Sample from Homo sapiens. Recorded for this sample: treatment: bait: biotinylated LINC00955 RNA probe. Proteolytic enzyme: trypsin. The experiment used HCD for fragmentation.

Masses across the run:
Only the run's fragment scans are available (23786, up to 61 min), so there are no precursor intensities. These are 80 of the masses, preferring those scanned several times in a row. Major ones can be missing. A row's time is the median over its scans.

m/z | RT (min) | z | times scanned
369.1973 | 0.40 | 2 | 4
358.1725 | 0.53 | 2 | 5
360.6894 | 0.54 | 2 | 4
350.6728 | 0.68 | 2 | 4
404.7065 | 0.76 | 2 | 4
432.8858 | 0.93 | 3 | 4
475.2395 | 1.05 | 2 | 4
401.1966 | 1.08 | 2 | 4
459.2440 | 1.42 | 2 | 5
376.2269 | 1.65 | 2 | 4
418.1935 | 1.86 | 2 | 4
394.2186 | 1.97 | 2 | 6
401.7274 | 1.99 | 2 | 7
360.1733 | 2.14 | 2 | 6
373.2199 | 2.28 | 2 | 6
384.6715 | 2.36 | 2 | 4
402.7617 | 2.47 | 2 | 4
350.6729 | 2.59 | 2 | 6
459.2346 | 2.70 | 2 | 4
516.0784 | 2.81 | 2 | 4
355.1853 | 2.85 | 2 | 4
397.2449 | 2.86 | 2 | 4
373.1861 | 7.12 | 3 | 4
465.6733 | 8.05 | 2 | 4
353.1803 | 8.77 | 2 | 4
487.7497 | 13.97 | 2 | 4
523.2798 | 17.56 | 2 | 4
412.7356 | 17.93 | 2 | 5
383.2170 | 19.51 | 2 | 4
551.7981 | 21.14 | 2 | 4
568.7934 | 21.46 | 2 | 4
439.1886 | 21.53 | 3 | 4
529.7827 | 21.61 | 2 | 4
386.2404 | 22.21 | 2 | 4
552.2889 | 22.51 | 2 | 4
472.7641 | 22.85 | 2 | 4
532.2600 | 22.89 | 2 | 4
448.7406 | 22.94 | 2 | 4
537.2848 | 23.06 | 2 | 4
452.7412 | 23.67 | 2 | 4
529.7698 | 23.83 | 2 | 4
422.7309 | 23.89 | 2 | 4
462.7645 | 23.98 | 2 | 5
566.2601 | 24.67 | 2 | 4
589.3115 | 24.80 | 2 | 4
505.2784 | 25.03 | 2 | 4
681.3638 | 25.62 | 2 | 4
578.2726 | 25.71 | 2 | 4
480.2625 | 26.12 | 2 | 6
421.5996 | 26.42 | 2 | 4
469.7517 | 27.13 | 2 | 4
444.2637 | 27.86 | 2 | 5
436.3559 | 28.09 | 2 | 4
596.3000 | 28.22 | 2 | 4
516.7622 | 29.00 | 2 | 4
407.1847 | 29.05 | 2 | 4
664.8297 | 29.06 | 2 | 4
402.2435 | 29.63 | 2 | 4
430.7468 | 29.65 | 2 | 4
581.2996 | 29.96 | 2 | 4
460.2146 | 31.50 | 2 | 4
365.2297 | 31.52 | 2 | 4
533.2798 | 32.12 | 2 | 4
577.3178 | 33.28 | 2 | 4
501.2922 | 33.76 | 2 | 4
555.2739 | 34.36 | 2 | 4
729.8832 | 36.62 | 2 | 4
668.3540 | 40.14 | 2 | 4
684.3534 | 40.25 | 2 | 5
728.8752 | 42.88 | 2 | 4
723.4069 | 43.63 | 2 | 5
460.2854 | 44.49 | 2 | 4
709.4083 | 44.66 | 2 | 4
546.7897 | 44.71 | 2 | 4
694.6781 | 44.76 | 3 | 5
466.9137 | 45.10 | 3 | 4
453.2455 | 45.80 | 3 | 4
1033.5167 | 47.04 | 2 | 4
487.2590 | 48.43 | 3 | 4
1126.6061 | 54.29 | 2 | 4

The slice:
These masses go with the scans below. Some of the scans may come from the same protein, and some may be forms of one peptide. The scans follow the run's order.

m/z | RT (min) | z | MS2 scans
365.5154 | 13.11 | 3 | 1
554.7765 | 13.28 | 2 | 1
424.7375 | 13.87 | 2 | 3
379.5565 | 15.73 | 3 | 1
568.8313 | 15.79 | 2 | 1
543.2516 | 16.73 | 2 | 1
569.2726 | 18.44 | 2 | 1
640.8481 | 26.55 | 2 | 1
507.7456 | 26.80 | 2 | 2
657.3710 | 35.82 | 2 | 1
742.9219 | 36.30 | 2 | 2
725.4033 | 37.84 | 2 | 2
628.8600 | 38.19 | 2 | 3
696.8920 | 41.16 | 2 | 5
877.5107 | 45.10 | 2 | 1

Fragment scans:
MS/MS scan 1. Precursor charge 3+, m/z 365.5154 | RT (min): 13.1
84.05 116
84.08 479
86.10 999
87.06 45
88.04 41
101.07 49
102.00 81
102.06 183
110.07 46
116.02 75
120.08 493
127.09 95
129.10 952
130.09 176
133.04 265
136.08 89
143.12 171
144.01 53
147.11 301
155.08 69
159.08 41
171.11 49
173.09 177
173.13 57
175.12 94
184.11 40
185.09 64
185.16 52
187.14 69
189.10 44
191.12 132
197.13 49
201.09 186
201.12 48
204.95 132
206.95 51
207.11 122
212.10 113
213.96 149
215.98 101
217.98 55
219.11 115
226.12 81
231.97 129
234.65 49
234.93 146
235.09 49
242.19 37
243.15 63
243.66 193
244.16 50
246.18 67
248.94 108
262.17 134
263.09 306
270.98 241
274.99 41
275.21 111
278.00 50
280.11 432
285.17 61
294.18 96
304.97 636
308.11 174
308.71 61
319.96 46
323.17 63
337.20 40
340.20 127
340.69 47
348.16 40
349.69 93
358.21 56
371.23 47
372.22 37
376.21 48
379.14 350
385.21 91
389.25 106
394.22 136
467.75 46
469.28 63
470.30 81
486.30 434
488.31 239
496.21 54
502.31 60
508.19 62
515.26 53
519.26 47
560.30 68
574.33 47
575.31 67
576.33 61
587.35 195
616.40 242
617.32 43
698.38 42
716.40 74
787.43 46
Call: C(+57.02)FAETPNKK, 0.99
Ions assigned:
84.05,immonium E-H2O
84.08,immonium K-NH3
87.06,immonium N
102.06,immonium E
120.08,immonium F
129.10,y1-H2O
130.09,y1-NH3
133.04,a1
147.11,y1
243.66,y4^2
275.21,y2
280.11,a2
285.17,y5-H2O^2
294.18,y5^2
308.11,b2
340.20,int. PNK
348.16,int. FAE
349.69,y6-H2O^2
379.14,b3
385.21,y7-H2O^2
389.25,y3
394.22,y7^2
467.75,y8^2
469.28,y4-NH3
486.30,y4
508.19,b4
587.35,y5
698.38,y6-H2O
716.40,y6
787.43,y7

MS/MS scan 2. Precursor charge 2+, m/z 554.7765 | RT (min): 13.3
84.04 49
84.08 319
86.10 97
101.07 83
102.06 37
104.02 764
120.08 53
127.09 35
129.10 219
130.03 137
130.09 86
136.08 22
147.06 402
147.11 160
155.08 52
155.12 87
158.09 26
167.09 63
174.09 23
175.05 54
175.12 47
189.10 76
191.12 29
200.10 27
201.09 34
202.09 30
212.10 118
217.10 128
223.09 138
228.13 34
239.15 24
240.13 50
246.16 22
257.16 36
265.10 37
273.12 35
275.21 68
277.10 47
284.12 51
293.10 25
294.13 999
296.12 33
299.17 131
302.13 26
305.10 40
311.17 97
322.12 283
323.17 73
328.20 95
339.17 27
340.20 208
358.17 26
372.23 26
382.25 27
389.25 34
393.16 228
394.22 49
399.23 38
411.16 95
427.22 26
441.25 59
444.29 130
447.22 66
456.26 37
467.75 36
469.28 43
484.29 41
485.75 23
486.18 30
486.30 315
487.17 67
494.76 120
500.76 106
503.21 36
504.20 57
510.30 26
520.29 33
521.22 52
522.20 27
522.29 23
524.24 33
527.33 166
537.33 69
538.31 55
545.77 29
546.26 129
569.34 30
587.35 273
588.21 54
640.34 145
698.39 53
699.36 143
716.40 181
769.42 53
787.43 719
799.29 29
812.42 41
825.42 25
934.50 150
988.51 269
Against scan 1, this peptide measures about 14.01 Da heavier. Recurring here: that scan's y2, y3, y4, y5, y6, y7, y7^2 and y8^2. Shifted by that mass: that scan's b2 to 322.12, b3 to 393.16, b4 to 522.20.
Call: C(+71.04)FAETPNKK, 0.90
Ions assigned:
84.04,immonium E-H2O
84.08,immonium K-NH3
102.06,immonium E
120.08,immonium F
129.10,y1-H2O
130.09,y1-NH3
147.06,a1
147.11,y1
201.09,int. AE
212.10,int. PN
275.21,y2
284.12,int. AET-H2O
294.13,a2
302.13,int. AET
322.12,b2
340.20,int. PNK
372.23,y3-NH3
389.25,y3
393.16,b3
394.22,y7^2
441.25,int. TPNK
467.75,y8^2
469.28,y4-NH3
486.30,y4
504.20,b4-H2O
522.20,b4
545.77,precursor-H2O^2
546.26,precursor-NH3^2
569.34,y5-H2O
587.35,y5
698.39,y6-H2O
699.36,y6-NH3
716.40,y6
769.42,y7-H2O
787.43,y7
934.50,y8

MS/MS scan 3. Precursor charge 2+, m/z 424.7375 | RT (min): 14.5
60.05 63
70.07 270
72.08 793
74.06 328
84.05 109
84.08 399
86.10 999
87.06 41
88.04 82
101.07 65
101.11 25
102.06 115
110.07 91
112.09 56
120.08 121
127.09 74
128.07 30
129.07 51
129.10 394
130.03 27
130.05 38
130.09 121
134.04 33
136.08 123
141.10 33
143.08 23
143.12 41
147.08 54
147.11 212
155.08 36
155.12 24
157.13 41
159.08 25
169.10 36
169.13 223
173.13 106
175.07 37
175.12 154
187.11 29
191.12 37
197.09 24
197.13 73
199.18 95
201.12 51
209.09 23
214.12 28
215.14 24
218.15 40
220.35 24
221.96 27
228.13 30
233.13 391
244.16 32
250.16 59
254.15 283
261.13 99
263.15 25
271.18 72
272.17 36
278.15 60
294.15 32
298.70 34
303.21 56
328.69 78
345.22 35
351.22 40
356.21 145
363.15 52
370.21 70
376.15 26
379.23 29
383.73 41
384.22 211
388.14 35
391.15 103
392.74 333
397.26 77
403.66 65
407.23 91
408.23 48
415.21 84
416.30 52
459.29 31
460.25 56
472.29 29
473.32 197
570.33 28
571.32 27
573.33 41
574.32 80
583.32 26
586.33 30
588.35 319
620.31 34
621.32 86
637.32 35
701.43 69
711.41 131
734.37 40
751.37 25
Call: M(+15.99)LDGLRK, 0.99
Ions assigned:
84.08,immonium K-NH3
86.10,immonium L/I
88.04,immonium D
101.11,immonium K
112.09,immonium R-NH3
129.10,y1-H2O
130.09,y1-NH3
147.11,y1
197.13,b2-CH4SO
233.13,a2
261.13,b2
303.21,y2
351.22,y6^2
376.15,b3
392.74,precursor-CH4SO^2
416.30,y3
473.32,y4
570.33,y5-H2O
571.32,y5-NH3
588.35,y5
701.43,y6

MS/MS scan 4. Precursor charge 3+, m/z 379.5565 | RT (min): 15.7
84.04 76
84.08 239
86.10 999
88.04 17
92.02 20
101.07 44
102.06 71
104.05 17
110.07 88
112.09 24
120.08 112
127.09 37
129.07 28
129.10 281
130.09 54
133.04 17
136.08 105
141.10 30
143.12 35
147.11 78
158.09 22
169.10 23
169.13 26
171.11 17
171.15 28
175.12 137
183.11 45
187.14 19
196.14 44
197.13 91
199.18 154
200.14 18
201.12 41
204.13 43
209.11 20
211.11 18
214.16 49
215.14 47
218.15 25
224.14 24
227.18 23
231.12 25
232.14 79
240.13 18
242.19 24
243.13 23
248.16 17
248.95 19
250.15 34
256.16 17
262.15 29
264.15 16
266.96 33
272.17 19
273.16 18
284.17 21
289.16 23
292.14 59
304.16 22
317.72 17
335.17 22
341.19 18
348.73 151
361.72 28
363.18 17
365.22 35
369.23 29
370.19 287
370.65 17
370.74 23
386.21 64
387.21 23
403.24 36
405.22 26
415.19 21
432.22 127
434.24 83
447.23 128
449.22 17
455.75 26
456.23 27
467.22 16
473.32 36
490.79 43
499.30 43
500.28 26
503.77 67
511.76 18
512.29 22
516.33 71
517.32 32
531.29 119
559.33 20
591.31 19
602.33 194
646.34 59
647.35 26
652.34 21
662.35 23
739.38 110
Call: LIK(+43.01)HAVQER, 0.85 or (+43.01)-LIKHAVQER, 0.05
The site of the modification is ambiguous.
Ions assigned under the best match:
84.04,immonium E-H2O
86.10,immonium L/I
101.07,immonium Q
102.06,immonium E
110.07,immonium H
112.09,immonium R-NH3
143.12,int. AV-CO
158.09,y1-NH3
171.11,int. AV
175.12,y1
199.18,a2
227.18,b2
304.16,y2
370.19,y6^2
415.19,y3-NH3
432.22,y3
447.23,y7-NH3^2
455.75,y7^2
503.77,y8-NH3^2
512.29,y8^2
531.29,y4
602.33,y5
739.38,y6

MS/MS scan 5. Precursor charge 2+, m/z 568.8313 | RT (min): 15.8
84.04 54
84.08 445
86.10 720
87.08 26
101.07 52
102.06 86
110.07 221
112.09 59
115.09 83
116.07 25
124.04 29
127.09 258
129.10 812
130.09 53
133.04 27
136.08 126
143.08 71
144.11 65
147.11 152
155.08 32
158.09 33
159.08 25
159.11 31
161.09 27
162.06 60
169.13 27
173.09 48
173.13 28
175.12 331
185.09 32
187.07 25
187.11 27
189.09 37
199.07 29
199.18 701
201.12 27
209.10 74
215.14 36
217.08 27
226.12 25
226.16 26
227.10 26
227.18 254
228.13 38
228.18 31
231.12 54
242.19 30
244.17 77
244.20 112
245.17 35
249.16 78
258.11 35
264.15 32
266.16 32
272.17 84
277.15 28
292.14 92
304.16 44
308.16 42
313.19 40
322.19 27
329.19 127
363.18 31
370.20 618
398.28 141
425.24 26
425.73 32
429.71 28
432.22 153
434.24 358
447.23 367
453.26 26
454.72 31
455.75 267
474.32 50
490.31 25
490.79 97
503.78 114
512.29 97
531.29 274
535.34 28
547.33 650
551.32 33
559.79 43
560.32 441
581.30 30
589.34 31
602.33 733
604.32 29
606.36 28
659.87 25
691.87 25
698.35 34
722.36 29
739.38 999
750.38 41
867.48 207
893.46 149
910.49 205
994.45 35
Same neutral mass as scan 4, in a different charge state and at about the same time. Recurring here: that scan's y2, y3, y4, y5, y6, y6^2, y7^2 and y8^2.
Call: LIK(+43.01)HAVQER, 0.90
Ions assigned:
84.04,immonium E-H2O
86.10,immonium L/I
101.07,immonium Q
102.06,immonium E
110.07,immonium H
112.09,immonium R-NH3
158.09,y1-NH3
175.12,y1
199.18,a2
209.10,int. HA
227.18,b2
228.13,int. VQ
258.11,int. QE
304.16,y2
370.20,y6^2
398.28,b3
432.22,y3
447.23,y7-NH3^2
455.75,y7^2
503.78,y8-NH3^2
512.29,y8^2
531.29,y4
535.34,b4
560.32,precursor-NH3^2
589.34,b5-NH3
602.33,y5
722.36,y6-NH3
739.38,y6
893.46,y7-NH3
910.49,y7

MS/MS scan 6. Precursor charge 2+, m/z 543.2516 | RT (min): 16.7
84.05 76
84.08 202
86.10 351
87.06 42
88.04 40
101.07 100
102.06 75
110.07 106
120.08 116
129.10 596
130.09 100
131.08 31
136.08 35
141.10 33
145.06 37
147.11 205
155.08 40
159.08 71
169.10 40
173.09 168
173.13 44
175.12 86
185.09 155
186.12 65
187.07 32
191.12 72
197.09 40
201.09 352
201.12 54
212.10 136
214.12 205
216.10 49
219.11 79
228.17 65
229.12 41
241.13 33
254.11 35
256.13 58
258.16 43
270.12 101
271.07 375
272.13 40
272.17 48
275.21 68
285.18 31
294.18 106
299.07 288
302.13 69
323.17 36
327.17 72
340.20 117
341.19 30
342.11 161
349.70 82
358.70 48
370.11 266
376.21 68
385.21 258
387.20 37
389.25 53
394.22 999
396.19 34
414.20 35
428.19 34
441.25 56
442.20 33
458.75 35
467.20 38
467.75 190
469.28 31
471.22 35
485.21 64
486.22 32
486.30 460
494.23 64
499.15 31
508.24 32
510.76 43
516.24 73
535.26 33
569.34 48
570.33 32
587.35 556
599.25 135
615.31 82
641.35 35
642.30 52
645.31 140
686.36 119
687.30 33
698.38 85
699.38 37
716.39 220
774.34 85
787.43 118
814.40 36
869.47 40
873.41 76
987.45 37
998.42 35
Compared with scan 1, the neutral mass is about 9.04 Da lighter. The peaks in common include that scan's y3, y4, y5, y5^2, y6, y7, y7^2 and y8^2. Shifted by that mass: that scan's b2 to 299.07, b3 to 370.11, b4 to 499.15.
Call: C(+47.98)FAETPNKK, 0.90
Ions assigned:
84.05,immonium E-H2O
84.08,immonium K-NH3
87.06,immonium N
102.06,immonium E
120.08,immonium F
129.10,y1-H2O
130.09,y1-NH3
147.11,y1
173.09,int. AE-CO
191.12,int. FA-CO
201.09,int. AE
212.10,int. PN
219.11,int. FA
271.07,a2
275.21,y2
285.18,y5-H2O^2
294.18,y5^2
299.07,b2
302.13,int. AET
340.20,int. PNK
342.11,a3
349.70,y6-H2O^2
358.70,y6^2
370.11,b3
385.21,y7-H2O^2
389.25,y3
394.22,y7^2
441.25,int. TPNK
458.75,y8-H2O^2
467.75,y8^2
469.28,y4-NH3
486.30,y4
499.15,b4
569.34,y5-H2O
587.35,y5
698.38,y6-H2O
716.39,y6
787.43,y7

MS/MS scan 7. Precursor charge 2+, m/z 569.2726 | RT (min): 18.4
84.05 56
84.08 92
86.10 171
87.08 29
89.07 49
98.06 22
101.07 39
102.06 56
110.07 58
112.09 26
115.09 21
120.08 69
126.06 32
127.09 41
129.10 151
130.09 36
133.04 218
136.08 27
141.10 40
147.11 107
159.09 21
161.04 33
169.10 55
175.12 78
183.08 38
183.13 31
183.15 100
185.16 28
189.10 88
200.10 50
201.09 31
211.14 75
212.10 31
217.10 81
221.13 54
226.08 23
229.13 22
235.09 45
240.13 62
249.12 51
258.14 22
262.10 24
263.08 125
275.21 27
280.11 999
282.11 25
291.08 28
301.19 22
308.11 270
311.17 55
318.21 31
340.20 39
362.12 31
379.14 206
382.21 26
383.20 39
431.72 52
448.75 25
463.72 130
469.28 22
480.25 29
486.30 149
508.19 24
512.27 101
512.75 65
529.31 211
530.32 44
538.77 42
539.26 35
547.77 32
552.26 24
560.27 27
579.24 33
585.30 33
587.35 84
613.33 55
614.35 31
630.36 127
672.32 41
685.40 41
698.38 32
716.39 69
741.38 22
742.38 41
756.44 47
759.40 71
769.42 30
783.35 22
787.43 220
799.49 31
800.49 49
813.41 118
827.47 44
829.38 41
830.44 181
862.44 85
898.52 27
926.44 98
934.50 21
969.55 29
Compared with scan 1, this peptide measures about 43.01 Da heavier. Shared peaks include that scan's b2, b3, b4 and y1. Shifted by that mass: that scan's y2 to 318.21, y4 to 529.31, y5 to 630.36, y6 to 759.40, y7 to 830.44.
Call: C(+57.02)FAETPNK(+43.01)K, 0.80
Ions assigned:
84.05,immonium E-H2O
84.08,immonium K-NH3
102.06,immonium E
120.08,immonium F
129.10,y1-H2O
130.09,y1-NH3
133.04,a1
147.11,y1
183.08,int. AE-H2O
201.09,int. AE
212.10,int. PN
280.11,a2
301.19,y2-NH3
308.11,b2
318.21,y2
379.14,b3
383.20,int. PNK(+43.01)
480.25,y8-H2O^2
508.19,b4
529.31,y4
613.33,y5-NH3
630.36,y5
741.38,y6-H2O
742.38,y6-NH3
759.40,y6
813.41,y7-NH3
830.44,y7

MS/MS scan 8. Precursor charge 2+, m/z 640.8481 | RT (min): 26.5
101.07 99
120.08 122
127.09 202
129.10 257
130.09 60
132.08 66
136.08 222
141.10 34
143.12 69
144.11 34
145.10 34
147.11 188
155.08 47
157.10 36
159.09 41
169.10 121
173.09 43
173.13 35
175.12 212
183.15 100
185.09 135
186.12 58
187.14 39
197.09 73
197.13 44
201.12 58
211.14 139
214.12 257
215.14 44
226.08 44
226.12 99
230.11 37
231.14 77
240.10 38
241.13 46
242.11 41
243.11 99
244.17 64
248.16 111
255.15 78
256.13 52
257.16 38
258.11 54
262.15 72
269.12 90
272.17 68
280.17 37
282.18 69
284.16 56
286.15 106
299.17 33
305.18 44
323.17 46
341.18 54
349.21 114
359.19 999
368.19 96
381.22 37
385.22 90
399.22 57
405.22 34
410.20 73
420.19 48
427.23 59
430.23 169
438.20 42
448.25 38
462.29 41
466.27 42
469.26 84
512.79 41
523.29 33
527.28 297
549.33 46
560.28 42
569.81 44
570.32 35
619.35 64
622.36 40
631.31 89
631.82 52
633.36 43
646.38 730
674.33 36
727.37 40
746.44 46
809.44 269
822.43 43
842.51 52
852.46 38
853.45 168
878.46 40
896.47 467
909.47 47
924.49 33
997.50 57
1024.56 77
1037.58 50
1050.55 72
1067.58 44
Call: VNK(+43.01)SYPSLTTK, 0.90
Ions assigned:
129.10,y1-H2O
130.09,y1-NH3
136.08,immonium Y
147.11,y1
186.12,a2
197.09,b2-NH3
214.12,b2
248.16,y2
349.21,y3
368.19,b3-NH3
385.22,b3
399.22,int. PSLT
405.22,y7^2
410.20,b7^2
462.29,y4
549.33,y5
646.38,y6
809.44,y7
878.46,y8-H2O
896.47,y8
1050.55,y9-NH3
1067.58,y9

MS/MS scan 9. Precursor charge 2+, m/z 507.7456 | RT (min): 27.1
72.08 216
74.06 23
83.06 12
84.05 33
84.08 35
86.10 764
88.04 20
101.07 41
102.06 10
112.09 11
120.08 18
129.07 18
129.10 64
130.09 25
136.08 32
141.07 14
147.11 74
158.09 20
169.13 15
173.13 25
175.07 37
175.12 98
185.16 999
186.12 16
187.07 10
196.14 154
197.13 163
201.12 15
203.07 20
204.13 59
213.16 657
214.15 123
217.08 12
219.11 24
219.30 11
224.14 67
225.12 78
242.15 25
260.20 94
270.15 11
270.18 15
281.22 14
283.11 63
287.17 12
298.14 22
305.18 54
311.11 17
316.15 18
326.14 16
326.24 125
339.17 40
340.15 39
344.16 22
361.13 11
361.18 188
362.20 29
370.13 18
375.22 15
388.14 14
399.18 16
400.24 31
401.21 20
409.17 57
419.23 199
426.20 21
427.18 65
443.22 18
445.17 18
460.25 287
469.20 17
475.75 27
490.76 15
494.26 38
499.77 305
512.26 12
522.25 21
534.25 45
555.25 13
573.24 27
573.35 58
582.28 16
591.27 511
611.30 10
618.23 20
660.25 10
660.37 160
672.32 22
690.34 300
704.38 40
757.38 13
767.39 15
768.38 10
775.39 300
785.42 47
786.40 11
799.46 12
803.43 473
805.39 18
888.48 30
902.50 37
Call: M(+15.99)YSEIDIK, 0.90
Ions assigned:
84.05,immonium E-H2O
84.08,immonium K-NH3
86.10,immonium L/I
88.04,immonium D
102.06,immonium E
129.10,y1-H2O
130.09,y1-NH3
136.08,immonium Y
147.11,y1
260.20,y2
283.11,a2
311.11,b2
375.22,y3
475.75,precursor-CH4SO^2
704.38,y6

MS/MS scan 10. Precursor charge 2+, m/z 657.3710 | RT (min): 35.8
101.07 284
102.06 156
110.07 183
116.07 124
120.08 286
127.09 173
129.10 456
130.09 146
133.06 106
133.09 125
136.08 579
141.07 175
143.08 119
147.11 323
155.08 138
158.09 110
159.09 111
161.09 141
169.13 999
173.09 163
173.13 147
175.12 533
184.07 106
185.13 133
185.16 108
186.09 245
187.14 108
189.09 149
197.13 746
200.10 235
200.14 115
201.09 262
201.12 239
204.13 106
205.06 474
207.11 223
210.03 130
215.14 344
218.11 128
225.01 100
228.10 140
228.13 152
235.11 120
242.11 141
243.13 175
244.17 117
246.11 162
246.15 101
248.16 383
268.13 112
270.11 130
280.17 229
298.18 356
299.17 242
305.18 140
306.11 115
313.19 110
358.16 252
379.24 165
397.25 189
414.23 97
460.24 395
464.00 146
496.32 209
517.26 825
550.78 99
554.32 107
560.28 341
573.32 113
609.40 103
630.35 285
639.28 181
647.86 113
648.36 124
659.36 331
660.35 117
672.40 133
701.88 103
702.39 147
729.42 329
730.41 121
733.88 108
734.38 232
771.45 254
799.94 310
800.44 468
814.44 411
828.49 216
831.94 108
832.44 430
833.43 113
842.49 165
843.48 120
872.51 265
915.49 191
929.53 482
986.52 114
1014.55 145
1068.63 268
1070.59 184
Call: STPVTVVLPD(+57.02)TK, 0.45 or (+57.02)-STPVTVVLPDTK, 0.25
The site of the modification is ambiguous.
Ions assigned under the best match:
129.10,y1-H2O
130.09,y1-NH3
147.11,y1
161.09,a2
189.09,b2
248.16,y2
268.13,b3-H2O
517.26,y4
630.35,y5
648.36,precursor-H2O^2
729.42,y6
828.49,y7
929.53,y8

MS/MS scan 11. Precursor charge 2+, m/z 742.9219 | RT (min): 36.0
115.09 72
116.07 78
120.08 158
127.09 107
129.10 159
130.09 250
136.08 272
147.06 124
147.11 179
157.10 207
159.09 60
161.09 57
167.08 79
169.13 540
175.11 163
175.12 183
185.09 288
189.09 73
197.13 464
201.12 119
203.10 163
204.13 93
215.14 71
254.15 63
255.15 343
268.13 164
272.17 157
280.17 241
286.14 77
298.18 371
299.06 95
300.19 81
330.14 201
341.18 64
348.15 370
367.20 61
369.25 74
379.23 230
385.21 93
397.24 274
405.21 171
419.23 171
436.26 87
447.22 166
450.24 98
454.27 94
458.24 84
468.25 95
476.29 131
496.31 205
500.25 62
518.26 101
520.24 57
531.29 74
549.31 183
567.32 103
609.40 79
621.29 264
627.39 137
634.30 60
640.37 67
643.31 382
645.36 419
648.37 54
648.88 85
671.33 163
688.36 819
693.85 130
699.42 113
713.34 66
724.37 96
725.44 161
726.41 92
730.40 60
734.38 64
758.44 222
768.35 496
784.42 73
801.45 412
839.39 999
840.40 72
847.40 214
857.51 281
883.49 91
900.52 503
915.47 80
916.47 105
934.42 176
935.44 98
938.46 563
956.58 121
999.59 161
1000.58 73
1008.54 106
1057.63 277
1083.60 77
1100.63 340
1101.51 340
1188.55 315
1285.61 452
Call: STPVTVVLPDTK(+43.01)GK, 0.90
Ions assigned:
129.10,y1-H2O
130.09,y1-NH3
147.11,y1
161.09,a2
189.09,b2
204.13,y2
268.13,b3-H2O
280.17,int. TPV-H2O
286.14,b3
298.18,int. TPV
300.19,int. VTV
367.20,b4-H2O
385.21,b4
397.24,int. PVTV
476.29,y4
496.31,int. PVTVV
567.32,b6-H2O
609.40,int. PVTVVL
640.37,y12-NH3^2
648.88,y12^2
671.33,y6-NH3
688.36,y6
784.42,y7-NH3
801.45,y7
883.49,y8-NH3
900.52,y8
999.59,y9
1083.60,y10-NH3
1100.63,y10

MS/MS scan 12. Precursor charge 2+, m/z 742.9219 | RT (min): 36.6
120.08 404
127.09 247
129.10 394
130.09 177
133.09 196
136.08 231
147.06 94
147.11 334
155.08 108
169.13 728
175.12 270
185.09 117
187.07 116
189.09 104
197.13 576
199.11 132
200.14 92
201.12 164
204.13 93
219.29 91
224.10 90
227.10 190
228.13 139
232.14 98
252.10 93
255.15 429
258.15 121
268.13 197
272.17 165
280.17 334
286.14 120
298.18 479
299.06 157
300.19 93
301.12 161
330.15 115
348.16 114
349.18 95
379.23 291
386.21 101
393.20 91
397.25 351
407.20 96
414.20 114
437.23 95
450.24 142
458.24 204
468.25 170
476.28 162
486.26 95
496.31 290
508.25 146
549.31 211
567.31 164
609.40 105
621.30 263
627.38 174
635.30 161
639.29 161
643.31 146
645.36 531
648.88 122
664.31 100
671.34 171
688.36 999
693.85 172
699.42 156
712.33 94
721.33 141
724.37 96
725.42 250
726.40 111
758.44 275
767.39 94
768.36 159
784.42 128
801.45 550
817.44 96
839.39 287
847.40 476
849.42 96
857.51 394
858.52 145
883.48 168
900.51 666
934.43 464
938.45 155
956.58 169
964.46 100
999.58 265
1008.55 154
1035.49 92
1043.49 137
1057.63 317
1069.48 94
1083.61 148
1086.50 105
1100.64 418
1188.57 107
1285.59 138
The same precursor as scan 11. The peaks in common include scan 11's y2, y4, y6, y7, y8, y9, y10 and y12^2.
Call: STPVTVVLPDTK(+43.01)GK, 0.90
Ions assigned:
129.10,y1-H2O
130.09,y1-NH3
147.11,y1
189.09,b2
204.13,y2
258.15,a3
268.13,b3-H2O
280.17,int. TPV-H2O
286.14,b3
298.18,int. TPV
300.19,int. VTV
397.25,int. PVTV
476.28,y4
486.26,b5
496.31,int. PVTVV
567.31,b6-H2O
609.40,int. PVTVVL
648.88,y12^2
671.34,y6-NH3
688.36,y6
784.42,y7-NH3
801.45,y7
883.48,y8-NH3
900.51,y8
999.58,y9
1083.61,y10-NH3
1100.64,y10

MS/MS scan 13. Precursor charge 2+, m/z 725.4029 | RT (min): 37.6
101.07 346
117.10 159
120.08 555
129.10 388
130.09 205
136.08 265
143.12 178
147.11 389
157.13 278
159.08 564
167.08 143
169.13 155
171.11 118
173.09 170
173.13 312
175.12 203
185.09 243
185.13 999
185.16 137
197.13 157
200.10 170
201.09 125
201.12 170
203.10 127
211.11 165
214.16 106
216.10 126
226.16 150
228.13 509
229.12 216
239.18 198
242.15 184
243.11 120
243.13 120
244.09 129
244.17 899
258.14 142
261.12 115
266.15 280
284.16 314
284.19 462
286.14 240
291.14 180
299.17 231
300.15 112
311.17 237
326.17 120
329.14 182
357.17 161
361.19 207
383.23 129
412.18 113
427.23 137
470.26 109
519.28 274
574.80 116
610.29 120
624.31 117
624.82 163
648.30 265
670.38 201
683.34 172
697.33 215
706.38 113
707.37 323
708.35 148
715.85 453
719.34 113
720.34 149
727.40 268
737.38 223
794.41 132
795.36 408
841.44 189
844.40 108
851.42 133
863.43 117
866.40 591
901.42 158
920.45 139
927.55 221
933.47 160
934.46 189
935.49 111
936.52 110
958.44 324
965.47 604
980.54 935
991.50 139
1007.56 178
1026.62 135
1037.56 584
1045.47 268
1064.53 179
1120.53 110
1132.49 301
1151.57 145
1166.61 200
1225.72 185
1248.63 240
Call: IAVEPVNPSE(+57.02)LPK, 0.70
Ions assigned:
129.10,y1-H2O
130.09,y1-NH3
147.11,y1
157.13,a2
185.13,b2
226.16,y2-H2O
244.17,y2
284.19,b3
300.15,int. AVE
311.17,int. PVN
326.17,int. VEP
519.28,y9^2
574.80,y10-H2O^2
706.38,b7-NH3
727.40,y6
841.44,y7
1037.56,y9
1166.61,y10

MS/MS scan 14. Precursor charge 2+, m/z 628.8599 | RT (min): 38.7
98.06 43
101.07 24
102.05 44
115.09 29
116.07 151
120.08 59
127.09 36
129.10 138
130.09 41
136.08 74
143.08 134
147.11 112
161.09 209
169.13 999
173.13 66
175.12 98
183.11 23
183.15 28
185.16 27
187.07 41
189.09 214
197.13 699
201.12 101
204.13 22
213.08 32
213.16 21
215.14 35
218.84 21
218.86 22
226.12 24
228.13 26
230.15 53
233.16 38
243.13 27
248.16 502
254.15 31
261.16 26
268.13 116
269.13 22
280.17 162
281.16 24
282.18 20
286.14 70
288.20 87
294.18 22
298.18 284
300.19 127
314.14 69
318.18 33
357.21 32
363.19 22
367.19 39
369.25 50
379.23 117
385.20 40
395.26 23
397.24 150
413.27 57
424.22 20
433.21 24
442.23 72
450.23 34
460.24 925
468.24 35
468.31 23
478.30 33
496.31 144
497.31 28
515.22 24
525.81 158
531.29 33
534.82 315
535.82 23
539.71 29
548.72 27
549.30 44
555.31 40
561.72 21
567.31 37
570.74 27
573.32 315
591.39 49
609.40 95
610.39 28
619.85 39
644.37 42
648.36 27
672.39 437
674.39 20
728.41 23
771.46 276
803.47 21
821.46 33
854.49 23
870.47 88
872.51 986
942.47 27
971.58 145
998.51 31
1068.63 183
Against scan 11, this peptide measures about 228.12 Da lighter. Recurring here: that scan's b2, b3, b4 and y1. Moved by the same mass: that scan's y4 to 248.16 (y2 here), y6 to 460.24 (y4 here), y7 to 573.32 (y5 here), y8 to 672.39 (y6 here), y9 to 771.46 (y7 here).
Call: STPVTVVLPDTK, 0.99
Ions assigned:
129.10,y1-H2O
130.09,y1-NH3
147.11,y1
161.09,a2
169.13,int. PV-CO
173.13,int. VT-CO
183.11,int. VT-H2O
185.16,int. VL-CO
189.09,b2
197.13,int. PV
201.12,int. VT
213.08,int. PD
213.16,int. VL
230.15,y2-H2O
248.16,y2
268.13,b3-H2O
280.17,int. TPV-H2O
282.18,int. VTV-H2O
286.14,b3
298.18,int. TPV
300.19,int. VTV
314.14,int. PDT
363.19,y3
367.19,b4-H2O
385.20,b4
397.24,int. PVTV
413.27,int. TVVL
442.23,y4-H2O
460.24,y4
468.24,b5-H2O
496.31,int. PVTVV
525.81,y10-H2O^2
534.82,y10^2
573.32,y5
609.40,int. PVTVVL
672.39,y6
771.46,y7
872.51,y8
971.58,y9
1068.63,y10

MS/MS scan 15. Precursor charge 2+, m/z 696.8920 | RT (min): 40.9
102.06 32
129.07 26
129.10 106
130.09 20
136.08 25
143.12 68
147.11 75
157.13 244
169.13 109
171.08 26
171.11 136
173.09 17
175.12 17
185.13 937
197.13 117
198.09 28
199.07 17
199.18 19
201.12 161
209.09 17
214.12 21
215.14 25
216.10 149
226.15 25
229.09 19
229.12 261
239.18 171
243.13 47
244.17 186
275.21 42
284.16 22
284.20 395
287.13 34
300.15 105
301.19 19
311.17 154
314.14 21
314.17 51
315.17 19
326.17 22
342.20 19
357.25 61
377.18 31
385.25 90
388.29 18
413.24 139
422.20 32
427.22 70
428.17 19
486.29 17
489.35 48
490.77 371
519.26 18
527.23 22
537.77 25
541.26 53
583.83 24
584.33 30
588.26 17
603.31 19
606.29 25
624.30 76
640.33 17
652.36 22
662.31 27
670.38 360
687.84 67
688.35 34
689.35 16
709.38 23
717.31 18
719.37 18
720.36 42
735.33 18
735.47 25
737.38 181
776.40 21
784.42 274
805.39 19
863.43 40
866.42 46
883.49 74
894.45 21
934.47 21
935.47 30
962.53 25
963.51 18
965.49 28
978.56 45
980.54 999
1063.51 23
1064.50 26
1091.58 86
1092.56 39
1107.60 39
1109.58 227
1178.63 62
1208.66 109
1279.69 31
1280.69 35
Call: IAVEPVNPSELPK, 0.99
Ions assigned:
102.06,immonium E
129.10,y1-H2O
130.09,y1-NH3
143.12,int. AV-CO
147.11,y1
157.13,a2
169.13,int. PV-CO
171.11,int. AV
185.13,b2
197.13,int. PV
201.12,int. VE-CO
214.12,int. VN
215.14,int. EL-CO
226.15,y2-H2O
229.12,int. VE
243.13,int. EL
244.17,y2
284.20,b3
300.15,int. AVE
311.17,int. PVN
314.14,int. PSE
326.17,int. VEP
357.25,y3
385.25,a4
413.24,b4
427.22,int. PSEL
428.17,int. NPSE
486.29,y4
490.77,y9^2
624.30,int. PVNPSE
670.38,y6
784.42,y7
883.49,y8
962.53,y9-H2O
963.51,y9-NH3
980.54,y9
1091.58,y10-H2O
1092.56,y10-NH3
1109.58,y10
1208.66,y11
1279.69,y12
1280.69,y12 13C

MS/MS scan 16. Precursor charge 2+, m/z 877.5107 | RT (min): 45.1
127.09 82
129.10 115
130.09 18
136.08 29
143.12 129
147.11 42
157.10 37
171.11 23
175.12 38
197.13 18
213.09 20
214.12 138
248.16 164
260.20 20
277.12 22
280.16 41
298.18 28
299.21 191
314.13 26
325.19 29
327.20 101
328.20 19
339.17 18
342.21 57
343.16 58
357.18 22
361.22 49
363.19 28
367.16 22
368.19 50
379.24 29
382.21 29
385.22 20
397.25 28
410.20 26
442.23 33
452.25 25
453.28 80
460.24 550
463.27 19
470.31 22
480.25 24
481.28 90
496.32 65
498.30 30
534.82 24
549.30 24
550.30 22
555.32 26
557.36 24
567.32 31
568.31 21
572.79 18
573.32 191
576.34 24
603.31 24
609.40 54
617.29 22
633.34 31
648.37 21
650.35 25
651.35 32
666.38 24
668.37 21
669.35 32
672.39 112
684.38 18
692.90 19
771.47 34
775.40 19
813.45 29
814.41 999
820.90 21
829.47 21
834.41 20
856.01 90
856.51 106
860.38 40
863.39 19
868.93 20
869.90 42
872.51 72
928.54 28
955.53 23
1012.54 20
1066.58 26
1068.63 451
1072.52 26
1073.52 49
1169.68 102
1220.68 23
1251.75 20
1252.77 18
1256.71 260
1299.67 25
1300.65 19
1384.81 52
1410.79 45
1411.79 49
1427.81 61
Relative to scan 14, this peptide measures about 497.30 Da heavier. Shared peaks include that scan's y3, y4, y5, y6, y7, y8, y10 and y10^2.
Call: GVGIK(+43.01)STPVTVVLPDTK, 0.90
Ions assigned:
129.10,a2
130.09,y1-NH3
143.12,int. GI-CO
147.11,y1
157.10,b2
171.11,int. GI
197.13,int. PV
213.09,int. PD
214.12,b3
248.16,y2
280.16,int. TPV-H2O
298.18,int. TPV
299.21,a4
314.13,int. PDT
327.20,b4
342.21,int. GIK(+43.01)
363.19,y3
397.25,int. PVTV
442.23,y4-H2O
460.24,y4
470.31,a5
481.28,b5-NH3
496.32,int. PVTVV
498.30,b5
534.82,y10^2
555.32,y5-H2O
567.32,b6-H2O
568.31,b6-NH3
573.32,y5
576.34,y11-H2O^2
609.40,int. PVTVVL
668.37,b7-H2O
669.35,b7-NH3
672.39,y6
771.47,y7
872.51,y8
1068.63,y10
1169.68,y11
1256.71,y12
1410.79,y13-NH3
1411.79,y13-NH3 13C
1427.81,y13

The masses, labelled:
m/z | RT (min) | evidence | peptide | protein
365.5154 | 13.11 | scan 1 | C(+57.02)FAETPNKK | EFTUD2
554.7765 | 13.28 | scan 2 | C(+71.04)FAETPNKK | EFTUD2
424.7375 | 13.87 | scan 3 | M(+15.99)LDGLRK | EFTUD2
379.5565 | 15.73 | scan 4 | LIK(+43.01)HAVQER (site uncertain) | EFTUD2
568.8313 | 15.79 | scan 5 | LIK(+43.01)HAVQER | EFTUD2
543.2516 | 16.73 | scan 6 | C(+47.98)FAETPNKK | EFTUD2
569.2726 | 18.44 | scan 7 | C(+57.02)FAETPNK(+43.01)K (uncertain) | EFTUD2, if the peptide is right
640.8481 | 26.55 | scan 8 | VNK(+43.01)SYPSLTTK | EFTUD2
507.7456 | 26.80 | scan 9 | M(+15.99)YSEIDIK | EFTUD2
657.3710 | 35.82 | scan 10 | STPVTVVLPD(+57.02)TK (only a guess) | EFTUD2, if the peptide is right
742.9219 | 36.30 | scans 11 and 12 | STPVTVVLPDTK(+43.01)GK | EFTUD2
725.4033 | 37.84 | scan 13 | IAVEPVNPSE(+57.02)LPK (uncertain) | EFTUD2, if the peptide is right
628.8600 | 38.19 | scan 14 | STPVTVVLPDTK | EFTUD2
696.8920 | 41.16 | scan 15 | IAVEPVNPSELPK | EFTUD2
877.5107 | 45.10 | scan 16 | GVGIK(+43.01)STPVTVVLPDTK | EFTUD2

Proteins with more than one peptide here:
- Scans 1, 2, 3, 4, 5, 6, 8, 9, 11, 12, 14, 15 and 16: 9 peptides of 116 kDa U5 small nuclear ribonucleoprotein component (EFTUD2, Q15029). These scans cover residues 178-196, 242-250, 590-620, 647-654 and 674-682 of its 972 residues. Scans 7, 10 and 13 may belong here too.